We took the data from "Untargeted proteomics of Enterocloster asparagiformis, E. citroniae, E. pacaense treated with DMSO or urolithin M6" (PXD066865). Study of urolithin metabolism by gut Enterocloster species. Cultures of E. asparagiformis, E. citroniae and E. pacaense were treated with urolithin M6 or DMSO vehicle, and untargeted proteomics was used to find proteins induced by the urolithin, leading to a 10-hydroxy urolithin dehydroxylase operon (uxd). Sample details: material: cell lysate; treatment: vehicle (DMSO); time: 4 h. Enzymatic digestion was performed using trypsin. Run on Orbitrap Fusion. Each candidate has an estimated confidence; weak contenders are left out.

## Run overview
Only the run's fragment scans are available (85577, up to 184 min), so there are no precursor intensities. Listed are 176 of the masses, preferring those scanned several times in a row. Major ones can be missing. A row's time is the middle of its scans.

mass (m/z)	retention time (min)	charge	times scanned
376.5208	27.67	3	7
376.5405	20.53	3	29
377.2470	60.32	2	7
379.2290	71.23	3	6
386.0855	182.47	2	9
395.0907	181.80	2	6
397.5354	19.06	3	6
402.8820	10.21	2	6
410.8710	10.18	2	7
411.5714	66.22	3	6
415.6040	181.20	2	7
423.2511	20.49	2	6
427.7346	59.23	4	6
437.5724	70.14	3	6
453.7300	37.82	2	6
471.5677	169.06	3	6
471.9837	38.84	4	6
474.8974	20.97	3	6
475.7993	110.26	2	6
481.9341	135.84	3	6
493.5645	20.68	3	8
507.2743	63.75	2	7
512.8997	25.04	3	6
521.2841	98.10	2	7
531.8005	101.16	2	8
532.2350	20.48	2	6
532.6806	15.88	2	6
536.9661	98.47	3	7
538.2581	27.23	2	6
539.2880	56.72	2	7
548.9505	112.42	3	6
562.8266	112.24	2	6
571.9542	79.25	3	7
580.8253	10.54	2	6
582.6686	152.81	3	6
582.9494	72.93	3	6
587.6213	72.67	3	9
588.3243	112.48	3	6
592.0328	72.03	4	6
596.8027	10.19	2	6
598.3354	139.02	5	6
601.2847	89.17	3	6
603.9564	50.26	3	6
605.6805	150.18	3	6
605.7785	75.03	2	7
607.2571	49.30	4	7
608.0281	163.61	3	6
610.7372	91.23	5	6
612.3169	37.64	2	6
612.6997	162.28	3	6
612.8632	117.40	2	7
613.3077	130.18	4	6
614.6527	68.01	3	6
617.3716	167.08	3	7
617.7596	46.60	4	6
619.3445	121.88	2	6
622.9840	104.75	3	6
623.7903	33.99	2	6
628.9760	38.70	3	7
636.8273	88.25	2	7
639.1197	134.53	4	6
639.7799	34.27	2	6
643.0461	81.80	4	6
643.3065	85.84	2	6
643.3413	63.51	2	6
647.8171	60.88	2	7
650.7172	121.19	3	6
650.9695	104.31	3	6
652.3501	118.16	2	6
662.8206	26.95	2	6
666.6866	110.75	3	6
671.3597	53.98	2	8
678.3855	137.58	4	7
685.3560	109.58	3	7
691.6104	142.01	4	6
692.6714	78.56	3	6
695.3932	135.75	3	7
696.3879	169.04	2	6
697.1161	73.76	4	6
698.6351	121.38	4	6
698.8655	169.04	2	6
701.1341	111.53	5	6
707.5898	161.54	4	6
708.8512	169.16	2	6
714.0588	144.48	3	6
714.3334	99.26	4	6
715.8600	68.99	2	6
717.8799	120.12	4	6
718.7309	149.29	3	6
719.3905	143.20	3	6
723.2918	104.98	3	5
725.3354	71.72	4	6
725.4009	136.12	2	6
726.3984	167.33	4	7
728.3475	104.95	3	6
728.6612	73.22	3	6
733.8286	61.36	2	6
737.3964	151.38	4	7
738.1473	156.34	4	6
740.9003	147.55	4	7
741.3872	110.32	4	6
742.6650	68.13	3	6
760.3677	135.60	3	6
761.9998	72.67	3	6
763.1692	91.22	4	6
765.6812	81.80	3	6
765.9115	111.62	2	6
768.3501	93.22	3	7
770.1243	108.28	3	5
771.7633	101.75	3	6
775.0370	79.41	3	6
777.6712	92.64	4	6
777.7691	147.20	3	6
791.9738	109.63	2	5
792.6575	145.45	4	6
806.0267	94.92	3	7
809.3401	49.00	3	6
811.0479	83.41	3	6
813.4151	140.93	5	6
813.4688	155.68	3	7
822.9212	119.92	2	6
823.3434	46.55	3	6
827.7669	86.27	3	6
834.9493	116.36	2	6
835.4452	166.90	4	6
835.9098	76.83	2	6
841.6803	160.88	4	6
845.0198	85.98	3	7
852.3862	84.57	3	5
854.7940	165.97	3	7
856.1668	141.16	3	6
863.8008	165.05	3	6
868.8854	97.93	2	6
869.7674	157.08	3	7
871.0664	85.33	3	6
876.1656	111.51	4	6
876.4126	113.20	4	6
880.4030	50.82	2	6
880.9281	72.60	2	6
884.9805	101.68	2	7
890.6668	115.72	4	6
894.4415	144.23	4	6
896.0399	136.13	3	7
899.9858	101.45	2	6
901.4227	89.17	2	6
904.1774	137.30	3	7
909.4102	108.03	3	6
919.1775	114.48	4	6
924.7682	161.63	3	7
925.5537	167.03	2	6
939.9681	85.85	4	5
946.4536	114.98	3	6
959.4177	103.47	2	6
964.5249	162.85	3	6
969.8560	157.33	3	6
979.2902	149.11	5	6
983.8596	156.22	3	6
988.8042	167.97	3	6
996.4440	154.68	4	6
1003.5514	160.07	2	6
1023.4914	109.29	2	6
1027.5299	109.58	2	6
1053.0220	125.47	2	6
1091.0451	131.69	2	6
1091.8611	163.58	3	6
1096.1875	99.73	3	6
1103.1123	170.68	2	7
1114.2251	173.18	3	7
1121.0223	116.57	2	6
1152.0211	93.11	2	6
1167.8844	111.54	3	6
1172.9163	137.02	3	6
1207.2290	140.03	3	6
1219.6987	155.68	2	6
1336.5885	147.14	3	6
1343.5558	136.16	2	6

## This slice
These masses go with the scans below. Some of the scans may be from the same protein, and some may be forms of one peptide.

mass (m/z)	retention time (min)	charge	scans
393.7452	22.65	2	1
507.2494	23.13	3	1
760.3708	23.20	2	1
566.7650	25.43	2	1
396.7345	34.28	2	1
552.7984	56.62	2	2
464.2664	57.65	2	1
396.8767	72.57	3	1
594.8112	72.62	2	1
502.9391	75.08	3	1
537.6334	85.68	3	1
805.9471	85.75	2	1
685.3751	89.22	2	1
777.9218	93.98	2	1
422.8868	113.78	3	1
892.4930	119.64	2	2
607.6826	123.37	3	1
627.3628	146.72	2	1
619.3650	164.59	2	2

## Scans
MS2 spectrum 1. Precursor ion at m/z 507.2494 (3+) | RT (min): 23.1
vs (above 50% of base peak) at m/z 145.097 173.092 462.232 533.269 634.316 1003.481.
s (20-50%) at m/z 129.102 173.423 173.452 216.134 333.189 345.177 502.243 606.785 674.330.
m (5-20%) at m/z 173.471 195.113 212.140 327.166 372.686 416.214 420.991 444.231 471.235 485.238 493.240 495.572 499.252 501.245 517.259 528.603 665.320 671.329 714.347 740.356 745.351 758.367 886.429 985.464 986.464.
Candidates, best first:
* TASKEPGSQTAEASR, probability 99%
From: Ribonuclease J (rnj, A0ABV2G1J0, Enterocloster citroniae)
Identified fragments: 145.097 is a2, 173.092 is b2, 216.134 is int(SK), 327.166 is b7-H2O++, 333.189 is y3, 345.177 is int(SKE), 372.686 is y7-H2O++, 416.214 is int(ASKE), 462.232 is y4, 485.238 is b10-H2O++, 493.240 is y10-H2O++, 499.252 is b5-H2O, 501.245 is parent-H2O+++, 502.243 is y10++, 517.259 is b5, 533.269 is y5, 634.316 is y6, 665.320 is y13-H2O++, 671.329 is b7, 674.330 is y13++, 740.356 is b8-H2O, 745.351 is y7-NH3, 758.367 is b8, 886.429 is b9, 985.464 is y10-H2O, 986.464 is y10-NH3, 1003.481 is y10

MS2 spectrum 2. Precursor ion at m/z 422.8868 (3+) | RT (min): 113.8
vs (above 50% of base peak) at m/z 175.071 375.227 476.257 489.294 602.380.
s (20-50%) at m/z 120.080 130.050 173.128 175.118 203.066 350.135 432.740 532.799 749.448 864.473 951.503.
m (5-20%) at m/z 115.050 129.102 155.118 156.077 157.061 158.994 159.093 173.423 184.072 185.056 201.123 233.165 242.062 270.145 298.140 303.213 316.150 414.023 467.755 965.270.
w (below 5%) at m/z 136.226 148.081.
Candidates, best first:
* DSLSDFLWKR, probability 99%
From: Ribonuclease J (rnj, A0ABV2G1J0, Enterocloster citroniae)
Identified fragments: 120.080 is imm(F), 159.093 is imm(W), 173.128 is int(SL-CO), 175.071 is a2, 175.118 is y1, 185.056 is b2-H2O, 201.123 is int(SL), 203.066 is b2, 298.140 is b3-H2O, 303.213 is y2, 316.150 is b3, 350.135 is int(SDF), 375.227 is y5++, 432.740 is y6++, 476.257 is y7++, 489.294 is y3, 532.799 is y8++, 602.380 is y4, 749.448 is y5, 864.473 is y6, 951.503 is y7

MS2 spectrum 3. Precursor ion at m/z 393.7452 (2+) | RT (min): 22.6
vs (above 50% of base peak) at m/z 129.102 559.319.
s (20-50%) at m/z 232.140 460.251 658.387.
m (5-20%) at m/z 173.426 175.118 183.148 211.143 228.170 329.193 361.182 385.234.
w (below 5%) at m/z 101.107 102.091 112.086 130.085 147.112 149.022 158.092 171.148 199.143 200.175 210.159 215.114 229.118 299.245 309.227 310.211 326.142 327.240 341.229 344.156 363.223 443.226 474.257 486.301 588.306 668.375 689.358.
Candidates, best first:
* KVVVEGR, probability 99%
From: Ribonuclease J (rnj, A0ABV2G1J0, Enterocloster citroniae)
Identified fragments: 101.107 is a1, 112.086 is imm(R-NH3), 158.092 is y1-NH3, 171.148 is int(VV-CO), 175.118 is y1, 199.143 is int(VV), 200.175 is a2, 210.159 is b2-H2O, 211.143 is b2-NH3, 215.114 is y2-NH3, 228.170 is b2, 229.118 is int(VE), 232.140 is y2, 299.245 is a3, 309.227 is b3-H2O, 310.211 is b3-NH3, 327.240 is b3, 344.156 is y3-NH3, 361.182 is y3, 385.234 is parent-NH3++, 443.226 is y4-NH3, 460.251 is y4, 559.319 is y5, 658.387 is y6

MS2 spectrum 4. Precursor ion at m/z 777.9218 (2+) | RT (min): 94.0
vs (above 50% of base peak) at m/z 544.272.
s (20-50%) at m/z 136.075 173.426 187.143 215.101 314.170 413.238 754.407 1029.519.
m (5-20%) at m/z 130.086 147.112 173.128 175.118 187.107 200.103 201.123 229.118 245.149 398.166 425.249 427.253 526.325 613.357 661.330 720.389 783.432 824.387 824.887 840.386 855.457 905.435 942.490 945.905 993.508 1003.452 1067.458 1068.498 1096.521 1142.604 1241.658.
Candidates, best first:
* DVVVLSSTPIPGNEK, probability 99%
From: Ribonuclease J (rnj, A0ABV2G1J0, Enterocloster citroniae)
Identified fragments: 130.086 is y1-NH3, 147.112 is y1, 173.128 is int(LS-CO), 187.107 is a2, 201.123 is int(LS), 215.101 is b2, 314.170 is b3, 398.166 is int(PGNE), 413.238 is b4, 526.325 is b5, 544.272 is y5, 613.357 is b6, 754.407 is y7, 783.432 is b8-H2O, 855.457 is y8, 942.490 is y9, 1029.519 is y10, 1142.604 is y11, 1241.658 is y12

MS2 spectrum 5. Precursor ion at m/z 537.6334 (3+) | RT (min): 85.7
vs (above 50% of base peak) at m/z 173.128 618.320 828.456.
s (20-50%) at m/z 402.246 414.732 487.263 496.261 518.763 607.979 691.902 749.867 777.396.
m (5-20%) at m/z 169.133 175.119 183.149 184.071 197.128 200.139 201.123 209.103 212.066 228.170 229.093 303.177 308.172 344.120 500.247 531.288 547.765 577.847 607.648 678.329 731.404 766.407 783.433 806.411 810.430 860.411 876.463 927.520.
Candidates, best first:
* NNDIVKVPLSEVAGR, probability 99%
From: ATP-dependent 6-phosphofructokinase (pfkA, C0CVS5, [Clostridium] asparagiforme)
Identified fragments: 169.133 is int(VP-CO), 173.128 is int(LS-CO), 175.119 is y1, 197.128 is int(VP), 201.123 is int(LS), 212.066 is b2-NH3, 228.170 is int(VK), 229.093 is b2, 303.177 is y3, 344.120 is b3, 402.246 is y4, 414.732 is y8++, 531.288 is y5, 577.847 is y11++, 618.320 is y6, 691.902 is y13++, 731.404 is y7, 766.407 is b7-NH3, 783.433 is b7, 828.456 is y8, 927.520 is y9

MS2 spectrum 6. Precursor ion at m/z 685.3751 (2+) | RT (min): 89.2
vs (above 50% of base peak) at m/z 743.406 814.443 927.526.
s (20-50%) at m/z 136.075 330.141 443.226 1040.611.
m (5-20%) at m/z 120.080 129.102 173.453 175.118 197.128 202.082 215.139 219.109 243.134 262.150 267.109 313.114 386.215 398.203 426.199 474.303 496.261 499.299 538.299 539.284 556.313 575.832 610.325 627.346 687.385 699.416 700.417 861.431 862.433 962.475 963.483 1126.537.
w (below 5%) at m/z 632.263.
Candidates, best first:
* SNQLLAGPDIVSR, probability 99%
From: Ribonuclease J (rnj, A0ABV2G1J0, Enterocloster citroniae)
Identified fragments: 175.118 is y1, 202.082 is b2, 262.150 is y2, 313.114 is b3-NH3, 330.141 is b3, 426.199 is b4-NH3, 443.226 is b4, 474.303 is y4, 538.299 is b5-H2O, 539.284 is b5-NH3, 556.313 is b5, 575.832 is y11-H2O++, 610.325 is b6-NH3, 627.346 is b6, 743.406 is y7, 814.443 is y8, 927.526 is y9, 1040.611 is y10

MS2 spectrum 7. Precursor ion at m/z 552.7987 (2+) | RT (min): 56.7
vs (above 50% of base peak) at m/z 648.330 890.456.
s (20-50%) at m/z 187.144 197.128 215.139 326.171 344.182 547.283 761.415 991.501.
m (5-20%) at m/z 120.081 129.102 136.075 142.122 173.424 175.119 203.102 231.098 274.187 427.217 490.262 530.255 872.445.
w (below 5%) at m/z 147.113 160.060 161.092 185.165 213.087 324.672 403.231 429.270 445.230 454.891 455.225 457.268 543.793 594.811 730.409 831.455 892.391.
Candidates, best first:
* ITEITGSEVR, probability 99%
From: ATP-dependent 6-phosphofructokinase (pfkA, C0CVS5, [Clostridium] asparagiforme)
Identified fragments: 175.119 is y1, 187.144 is a2, 197.128 is b2-H2O, 203.102 is int(TE-CO), 213.087 is int(TE-H2O), 215.139 is b2, 231.098 is int(TE), 274.187 is y2, 324.672 is y6++, 326.171 is b3-H2O, 344.182 is b3, 403.231 is y3, 429.270 is a4, 445.230 is int(TEIT), 457.268 is b4, 490.262 is y4, 530.255 is y5-NH3, 543.793 is parent-H2O++, 547.283 is y5, 648.330 is y6, 761.415 is y7, 872.445 is y8-H2O, 890.456 is y8, 991.501 is y9

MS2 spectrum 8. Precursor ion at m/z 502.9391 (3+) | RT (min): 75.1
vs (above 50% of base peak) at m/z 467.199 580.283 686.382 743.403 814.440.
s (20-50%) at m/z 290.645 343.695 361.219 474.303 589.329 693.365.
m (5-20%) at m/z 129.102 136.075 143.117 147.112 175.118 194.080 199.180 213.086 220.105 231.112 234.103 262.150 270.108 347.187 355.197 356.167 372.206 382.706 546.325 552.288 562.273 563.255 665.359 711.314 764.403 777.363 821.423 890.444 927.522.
Relative to scan 6, this peptide measures about 137.06 Da heavier. The peaks in common include scan 6's y1, y2, y4, y7, y8 and y9. Moved by the same mass: that scan's b3 to 467.199 (b4 here), b4 to 580.283 (b5 here), b5 to 693.365 (b6 here), b6 to 764.403 (b7 here).
Candidates, best first:
* HSNQLLAGPDIVSR, probability 99%
From: Ribonuclease J (rnj, A0ABV2G1J0, Enterocloster citroniae)
Identified fragments: 175.118 is y1, 213.086 is int(PD), 234.103 is b4++, 262.150 is y2, 270.108 is int(GPD), 290.645 is b5++, 343.695 is y6++, 347.187 is b6++, 361.219 is y3, 372.206 is y7++, 382.706 is b7++, 467.199 is b4, 474.303 is y4, 552.288 is a5, 562.273 is b5-H2O, 563.255 is b5-NH3, 580.283 is b5, 589.329 is y5, 686.382 is y6, 693.365 is b6, 743.403 is y7, 764.403 is b7, 814.440 is y8, 821.423 is b8, 927.522 is y9

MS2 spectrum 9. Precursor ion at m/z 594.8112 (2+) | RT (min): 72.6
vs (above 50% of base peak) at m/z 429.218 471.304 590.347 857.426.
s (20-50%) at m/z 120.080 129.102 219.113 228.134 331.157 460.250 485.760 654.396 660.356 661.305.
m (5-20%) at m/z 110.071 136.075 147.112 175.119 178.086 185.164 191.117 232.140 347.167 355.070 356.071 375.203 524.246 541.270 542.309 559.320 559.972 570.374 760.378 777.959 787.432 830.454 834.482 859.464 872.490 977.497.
Candidates, best first:
* FAIPVHGEYR, probability 99%
From: Ribonuclease J (rnj, A0ABV2G1J0, Enterocloster citroniae)
Identified fragments: 110.071 is imm(H), 120.080 is imm(F), 136.075 is imm(Y), 175.119 is y1, 191.117 is a2, 219.113 is b2, 331.157 is y5++, 429.218 is y7++, 485.760 is y8++, 524.246 is y4, 661.305 is y5, 760.378 is y6, 857.426 is y7

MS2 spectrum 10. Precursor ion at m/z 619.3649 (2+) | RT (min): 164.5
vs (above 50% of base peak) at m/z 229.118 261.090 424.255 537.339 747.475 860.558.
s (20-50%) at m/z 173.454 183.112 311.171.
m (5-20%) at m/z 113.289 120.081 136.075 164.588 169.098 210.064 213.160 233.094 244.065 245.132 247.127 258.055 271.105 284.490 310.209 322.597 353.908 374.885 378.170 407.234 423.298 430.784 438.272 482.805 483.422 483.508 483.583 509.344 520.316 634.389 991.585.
Candidates, best first:
* NPVILPIIMEV, probability 99%
From: Ribonuclease J (rnj, A0ABV2G1J0, Enterocloster citroniae)
Identified fragments: 213.160 is int(VI), 229.118 is y2-H2O, 233.094 is int(ME-CO), 245.132 is int(IM), 247.127 is y2, 261.090 is int(ME), 311.171 is b3, 378.170 is y3, 407.234 is b4-NH3, 423.298 is int(PVIL), 424.255 is b4, 509.344 is a5, 520.316 is b5-NH3, 537.339 is b5, 634.389 is b6, 747.475 is b7, 860.558 is b8, 991.585 is b9

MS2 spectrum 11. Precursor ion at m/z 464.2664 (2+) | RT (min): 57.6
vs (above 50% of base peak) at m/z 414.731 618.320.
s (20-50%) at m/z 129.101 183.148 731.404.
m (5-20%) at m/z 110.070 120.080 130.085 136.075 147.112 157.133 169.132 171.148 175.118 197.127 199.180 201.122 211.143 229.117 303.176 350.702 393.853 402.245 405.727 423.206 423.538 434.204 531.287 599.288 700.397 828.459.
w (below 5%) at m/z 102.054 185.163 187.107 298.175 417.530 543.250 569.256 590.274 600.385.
Relative to scan 5, the neutral mass is about 683.36 Da lighter. Shared peaks include scan 5's y1, y3, y4, y5, y6, y7, y8 and y8++.
Candidates, best first:
* VPLSEVAGR, probability 99%
From: ATP-dependent 6-phosphofructokinase (pfkA, C0CVS5, [Clostridium] asparagiforme)
Identified fragments: 102.054 is imm(E), 169.132 is a2, 175.118 is y1, 183.148 is int(PL-CO), 197.127 is b2, 201.122 is int(LS), 211.143 is int(PL), 229.117 is int(EV), 298.175 is int(PLS), 303.176 is y3, 402.245 is y4, 405.727 is y8-H2O++, 414.731 is y8++, 531.287 is y5, 618.320 is y6, 731.404 is y7, 828.459 is y8

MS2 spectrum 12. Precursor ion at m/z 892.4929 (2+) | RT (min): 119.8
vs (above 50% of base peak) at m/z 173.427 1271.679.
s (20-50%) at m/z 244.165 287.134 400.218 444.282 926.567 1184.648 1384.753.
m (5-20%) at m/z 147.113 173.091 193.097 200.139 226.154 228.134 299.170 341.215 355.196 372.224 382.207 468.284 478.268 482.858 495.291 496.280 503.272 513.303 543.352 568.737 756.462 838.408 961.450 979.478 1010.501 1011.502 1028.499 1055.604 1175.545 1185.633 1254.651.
Candidates, best first:
* TANLLSEEGLNVVSLPK, probability 99%
From: ATP-dependent 6-phosphofructokinase (pfkA, C0CVS5, [Clostridium] asparagiforme)
Identified fragments: 147.113 is y1, 173.091 is b2, 200.139 is int(NL-CO), 226.154 is y2-H2O, 228.134 is int(NL), 244.165 is y2, 287.134 is b3, 299.170 is int(ANL), 341.215 is int(NLL), 372.224 is a4, 382.207 is b4-H2O, 400.218 is b4, 444.282 is y4, 495.291 is b5-H2O, 496.280 is b5-NH3, 513.303 is b5, 543.352 is y5, 756.462 is y7, 926.567 is y9, 1010.501 is b10-H2O, 1011.502 is b10-NH3, 1055.604 is y10, 1184.648 is y11, 1254.651 is y12-NH3, 1271.679 is y12, 1384.753 is y13

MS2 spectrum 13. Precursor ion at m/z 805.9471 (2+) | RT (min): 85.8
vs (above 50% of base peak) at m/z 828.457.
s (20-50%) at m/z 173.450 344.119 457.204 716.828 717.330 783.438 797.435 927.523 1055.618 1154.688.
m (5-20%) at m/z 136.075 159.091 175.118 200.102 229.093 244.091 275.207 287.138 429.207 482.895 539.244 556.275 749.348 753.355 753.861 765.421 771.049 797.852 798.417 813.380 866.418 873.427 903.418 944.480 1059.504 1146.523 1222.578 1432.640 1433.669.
The same neutral mass as scan 5, at another charge and at about the same time. Recurring here: that scan's b2, b3, b7, y1, y8 and y9.
Candidates, best first:
* NNDIVKVPLSEVAGR, probability 99%
From: ATP-dependent 6-phosphofructokinase (pfkA, C0CVS5, [Clostridium] asparagiforme)
Identified fragments: 175.118 is y1, 229.093 is b2, 344.119 is b3, 429.207 is a4, 457.204 is b4, 539.244 is b5-NH3, 556.275 is b5, 765.421 is b7-H2O, 783.438 is b7, 797.435 is parent-NH3++, 828.457 is y8, 927.523 is y9, 1055.618 is y10, 1154.688 is y11

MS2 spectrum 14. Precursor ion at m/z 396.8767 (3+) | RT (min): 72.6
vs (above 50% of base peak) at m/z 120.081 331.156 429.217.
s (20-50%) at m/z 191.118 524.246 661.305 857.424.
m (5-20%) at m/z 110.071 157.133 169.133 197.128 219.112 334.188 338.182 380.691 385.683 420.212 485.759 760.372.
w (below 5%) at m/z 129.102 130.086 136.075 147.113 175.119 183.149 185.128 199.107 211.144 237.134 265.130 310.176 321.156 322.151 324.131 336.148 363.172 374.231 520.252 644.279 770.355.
The same neutral mass as scan 9, in a different charge state and at about the same time. Recurring here: scan 9's y1, y4, y5, y5++, y6, y7, y7++ and y8++.
Candidates, best first:
* FAIPVHGEYR, probability 99%
From: Ribonuclease J (rnj, A0ABV2G1J0, Enterocloster citroniae)
Identified fragments: 110.071 is imm(H), 120.081 is imm(F), 136.075 is imm(Y), 157.133 is int(AI-CO), 169.133 is int(PV-CO), 175.119 is y1, 183.149 is int(IP-CO), 185.128 is int(AI), 191.118 is a2, 197.128 is int(PV), 211.144 is int(IP), 219.112 is b2, 237.134 is int(VH), 321.156 is y2-NH3, 322.151 is y5-H2O++, 324.131 is int(HGE), 331.156 is y5++, 334.188 is int(PVH), 338.182 is y2, 380.691 is y6++, 420.212 is y7-H2O++, 429.217 is y7++, 485.759 is y8++, 520.252 is int(PVHGE), 524.246 is y4, 644.279 is y5-NH3, 661.305 is y5, 760.372 is y6, 857.424 is y7

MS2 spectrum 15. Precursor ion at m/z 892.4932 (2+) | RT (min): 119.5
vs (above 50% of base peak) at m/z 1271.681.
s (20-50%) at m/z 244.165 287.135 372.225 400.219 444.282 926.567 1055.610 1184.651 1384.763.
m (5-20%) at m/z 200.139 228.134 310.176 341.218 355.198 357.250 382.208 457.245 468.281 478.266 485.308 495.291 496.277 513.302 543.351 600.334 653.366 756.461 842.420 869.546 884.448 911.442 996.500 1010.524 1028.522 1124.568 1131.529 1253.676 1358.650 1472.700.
Same precursor as scan 12 and at about the same time. Shared peaks include scan 12's y4, y5, y7, y9, y10, y11, y12 and y13.
Candidates, best first:
* TANLLSEEGLNVVSLPK, probability 99%
From: ATP-dependent 6-phosphofructokinase (pfkA, C0CVS5, [Clostridium] asparagiforme)
Identified fragments: 200.139 is int(NL-CO), 228.134 is int(NL), 244.165 is y2, 287.135 is b3, 341.218 is int(NLL), 357.250 is y3, 372.225 is a4, 382.208 is b4-H2O, 400.219 is b4, 444.282 is y4, 485.308 is a5, 495.291 is b5-H2O, 496.277 is b5-NH3, 513.302 is b5, 543.351 is y5, 600.334 is b6, 756.461 is y7, 869.546 is y8, 926.567 is y9, 1010.524 is b10-H2O, 1028.522 is b10, 1055.610 is y10, 1184.651 is y11, 1253.676 is y12-H2O, 1271.681 is y12, 1384.763 is y13

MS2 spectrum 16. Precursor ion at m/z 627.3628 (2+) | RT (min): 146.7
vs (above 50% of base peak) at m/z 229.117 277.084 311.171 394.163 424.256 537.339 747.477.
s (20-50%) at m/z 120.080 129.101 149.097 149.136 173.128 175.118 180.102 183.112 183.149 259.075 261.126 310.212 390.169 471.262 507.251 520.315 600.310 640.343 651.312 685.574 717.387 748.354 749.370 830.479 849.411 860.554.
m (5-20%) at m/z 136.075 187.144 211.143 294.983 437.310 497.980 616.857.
Compared with scan 10, the neutral mass is about 16.00 Da heavier. Shared peaks include that scan's b3, b4, b5, b7 and b8. Moved by the same mass: that scan's y3 to 394.163.
Candidates, best first:
* NPVILPIIM(ox)EV, probability 99%
From: Ribonuclease J (rnj, A0ABV2G1J0, Enterocloster citroniae)
Identified fragments: 183.149 is int(LP-CO), 211.143 is int(LP), 229.117 is y2-H2O, 259.075 is int(M(ox)E-H2O), 261.126 is int(IM(ox)), 277.084 is int(M(ox)E), 310.212 is int(PVI), 311.171 is b3, 390.169 is int(IM(ox)E), 394.163 is y3, 424.256 is b4, 437.310 is int(ILPI), 471.262 is int(PIIM(ox)), 507.251 is y4, 520.315 is b5-NH3, 537.339 is b5, 600.310 is int(PIIM(ox)E), 717.387 is y6, 747.477 is b7, 830.479 is y7, 860.554 is b8

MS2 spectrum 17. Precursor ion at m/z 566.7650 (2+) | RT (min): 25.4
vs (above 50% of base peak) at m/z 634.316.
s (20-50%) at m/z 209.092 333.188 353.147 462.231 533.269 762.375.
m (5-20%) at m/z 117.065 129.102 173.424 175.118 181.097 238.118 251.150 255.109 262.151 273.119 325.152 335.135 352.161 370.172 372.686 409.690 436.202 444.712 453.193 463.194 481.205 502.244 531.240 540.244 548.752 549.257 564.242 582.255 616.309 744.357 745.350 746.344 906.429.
Relative to scan 1, this peptide measures about 387.21 Da lighter. The peaks in common include that scan's y3, y4, y5, y6 and y10++.
Candidates, best first:
* EPGSQTAEASR, probability 99%
From: Ribonuclease J (rnj, A0ABV2G1J0, Enterocloster citroniae)
Identified fragments: 175.118 is y1, 209.092 is b2-H2O, 255.109 is int(GSQ-H2O), 262.151 is y2, 273.119 is int(GSQ), 333.188 is y3, 353.147 is b4-H2O, 370.172 is int(PGSQ), 372.686 is y7-H2O++, 444.712 is y9-H2O++, 462.231 is y4, 481.205 is b5-H2O, 502.244 is y10++, 533.269 is y5, 582.255 is b6-H2O, 616.309 is y6-H2O, 634.316 is y6, 745.350 is y7-NH3, 762.375 is y7, 906.429 is y9

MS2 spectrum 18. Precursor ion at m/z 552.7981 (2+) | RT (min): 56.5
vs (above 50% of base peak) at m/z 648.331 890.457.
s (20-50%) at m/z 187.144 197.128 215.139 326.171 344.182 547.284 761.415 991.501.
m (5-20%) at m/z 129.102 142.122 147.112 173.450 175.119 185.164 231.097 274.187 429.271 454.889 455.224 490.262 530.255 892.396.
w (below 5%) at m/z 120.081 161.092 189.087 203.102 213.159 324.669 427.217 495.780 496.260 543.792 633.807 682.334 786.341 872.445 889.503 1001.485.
The same precursor as scan 7 and at about the same time. The peaks in common include scan 7's y2, y4, y5, y6, y6++, y7, y8 and y9.
Candidates, best first:
* ITEITGSEVR, probability 99%
From: ATP-dependent 6-phosphofructokinase (pfkA, C0CVS5, [Clostridium] asparagiforme)
Identified fragments: 175.119 is y1, 187.144 is a2, 197.128 is b2-H2O, 203.102 is int(TE-CO), 215.139 is b2, 231.097 is int(TE), 274.187 is y2, 324.669 is y6++, 326.171 is b3-H2O, 344.182 is b3, 490.262 is y4, 496.260 is y9++, 530.255 is y5-NH3, 543.792 is parent-H2O++, 547.284 is y5, 648.331 is y6, 761.415 is y7, 872.445 is y8-H2O, 890.457 is y8, 991.501 is y9

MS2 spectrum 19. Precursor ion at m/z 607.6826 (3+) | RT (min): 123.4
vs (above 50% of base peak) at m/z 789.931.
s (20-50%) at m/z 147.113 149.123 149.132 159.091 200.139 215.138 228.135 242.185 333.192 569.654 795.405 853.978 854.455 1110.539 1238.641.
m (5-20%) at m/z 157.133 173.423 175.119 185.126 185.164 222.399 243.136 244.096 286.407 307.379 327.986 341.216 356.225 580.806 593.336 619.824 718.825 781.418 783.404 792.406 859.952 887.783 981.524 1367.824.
Candidates, best first:
* IKNIIKDSLSDFLWK via the M+1 peak, probability 99%
From: Ribonuclease J (rnj, A0ABV2G1J0, Enterocloster citroniae)
Identified fragments: 147.113 is y1, 159.091 is imm(W), 200.139 is int(NI-CO), 228.135 is int(NI), 242.185 is b2, 333.192 is y2, 341.216 is int(NII), 569.654 is y14+++, 619.824 is y10++, 781.418 is y13-NH3++, 789.931 is y13++, 795.405 is y6, 853.978 is y14++, 1110.539 is y9, 1238.641 is y10

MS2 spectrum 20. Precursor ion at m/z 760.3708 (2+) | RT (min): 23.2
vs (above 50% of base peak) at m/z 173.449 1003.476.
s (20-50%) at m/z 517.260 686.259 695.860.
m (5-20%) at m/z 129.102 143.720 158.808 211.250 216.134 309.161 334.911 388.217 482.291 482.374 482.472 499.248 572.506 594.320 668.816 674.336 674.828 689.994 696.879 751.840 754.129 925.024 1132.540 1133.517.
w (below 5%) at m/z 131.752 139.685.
The same neutral mass as scan 1, at another charge and at about the same time. Shared peaks include scan 1's b5, y10 and y13++.
Candidates, best first:
* TASKEPGSQTAEASR, probability 60%
* something else, probability 40%
From: Ribonuclease J (rnj, A0ABV2G1J0, Enterocloster citroniae), if the peptide is right
Identified fragments: 388.217 is b4, 499.248 is b5-H2O, 517.260 is b5, 674.336 is y13++, 1003.476 is y10

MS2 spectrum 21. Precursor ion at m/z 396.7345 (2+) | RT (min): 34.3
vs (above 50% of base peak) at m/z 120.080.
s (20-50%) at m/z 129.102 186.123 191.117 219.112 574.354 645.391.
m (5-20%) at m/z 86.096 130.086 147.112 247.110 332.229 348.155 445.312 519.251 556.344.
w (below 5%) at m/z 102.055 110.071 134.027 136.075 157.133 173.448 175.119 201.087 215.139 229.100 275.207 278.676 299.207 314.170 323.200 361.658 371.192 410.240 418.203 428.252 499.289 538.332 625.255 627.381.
Candidates, best first:
* FAELGKK, probability 99%
From: Ribonuclease J (rnj, A0ABV2G1J0, Enterocloster citroniae)
Identified fragments: 86.096 is imm(L/I), 102.055 is imm(E), 120.080 is imm(F), 129.102 is y1-H2O, 130.086 is y1-NH3, 147.112 is y1, 186.123 is int(GK), 191.117 is a2, 201.087 is int(AE), 219.112 is b2, 275.207 is y2, 278.676 is y5-H2O++, 299.207 is int(LGK), 314.170 is int(AEL), 323.200 is y6++, 332.229 is y3, 348.155 is b3, 371.192 is int(AELG), 428.252 is int(ELGK), 445.312 is y4, 556.344 is y5-H2O, 574.354 is y5, 627.381 is y6-H2O, 645.391 is y6

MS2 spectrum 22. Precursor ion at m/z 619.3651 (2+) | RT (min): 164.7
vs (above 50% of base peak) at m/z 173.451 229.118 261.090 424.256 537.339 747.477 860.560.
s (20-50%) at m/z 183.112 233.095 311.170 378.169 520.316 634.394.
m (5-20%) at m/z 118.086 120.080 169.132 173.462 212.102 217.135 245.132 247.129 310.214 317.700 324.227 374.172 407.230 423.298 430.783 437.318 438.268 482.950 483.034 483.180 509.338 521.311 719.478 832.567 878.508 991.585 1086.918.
Same precursor as scan 10 and at about the same time. Shared peaks include scan 10's b3, b4, b5, b6, b7, b8, y2 and y3.
Candidates, best first:
* NPVILPIIMEV, probability 99%
From: Ribonuclease J (rnj, A0ABV2G1J0, Enterocloster citroniae)
Identified fragments: 118.086 is y1, 212.102 is b2, 217.135 is int(IM-CO), 229.118 is y2-H2O, 233.095 is int(ME-CO), 245.132 is int(IM), 247.129 is y2, 261.090 is int(ME), 310.214 is int(PVI), 311.170 is b3, 324.227 is int(ILP), 374.172 is int(IME), 378.169 is y3, 407.230 is b4-NH3, 423.298 is int(PVIL), 424.256 is b4, 520.316 is b5-NH3, 537.339 is b5, 634.394 is b6, 719.478 is a7, 747.477 is b7, 832.567 is a8, 860.560 is b8

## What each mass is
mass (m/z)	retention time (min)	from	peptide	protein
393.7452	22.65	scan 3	KVVVEGR	rnj
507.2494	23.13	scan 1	TASKEPGSQTAEASR	rnj
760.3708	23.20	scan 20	TASKEPGSQTAEASR (uncertain)	rnj, if the peptide is right
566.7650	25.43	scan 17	EPGSQTAEASR	rnj
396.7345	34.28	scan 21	FAELGKK	rnj
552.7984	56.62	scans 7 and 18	ITEITGSEVR	pfkA
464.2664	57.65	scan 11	VPLSEVAGR	pfkA
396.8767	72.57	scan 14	FAIPVHGEYR	rnj
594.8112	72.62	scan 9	FAIPVHGEYR	rnj
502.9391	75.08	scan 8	HSNQLLAGPDIVSR	rnj
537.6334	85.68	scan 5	NNDIVKVPLSEVAGR	pfkA
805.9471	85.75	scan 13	NNDIVKVPLSEVAGR	pfkA
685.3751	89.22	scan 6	SNQLLAGPDIVSR	rnj
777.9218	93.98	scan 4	DVVVLSSTPIPGNEK	rnj
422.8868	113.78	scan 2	DSLSDFLWKR	rnj
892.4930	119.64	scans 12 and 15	TANLLSEEGLNVVSLPK	pfkA
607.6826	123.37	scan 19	IKNIIKDSLSDFLWK via the M+1 peak	rnj
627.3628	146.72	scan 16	NPVILPIIM(ox)EV	rnj
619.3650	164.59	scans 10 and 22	NPVILPIIMEV	rnj

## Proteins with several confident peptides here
- Scans 1, 2, 3, 4, 6, 8, 9, 10, 14, 16, 17, 19, 21 and 22: 11 peptides of Ribonuclease J (rnj, A0ABV2G1J0, Enterocloster citroniae). These scans cover residues 77-91, 370-376, 441-447, 515-529, 572-581, 663-676, 713-728 and 732-742 of its 742 residues. Scan 20 may belong here too.
- Scans 5, 7, 11, 12, 13, 15 and 18: 4 peptides of ATP-dependent 6-phosphofructokinase (pfkA, C0CVS5, [Clostridium] asparagiforme). These scans cover residues 137-153, 287-296 and 341-355 of its 379 residues.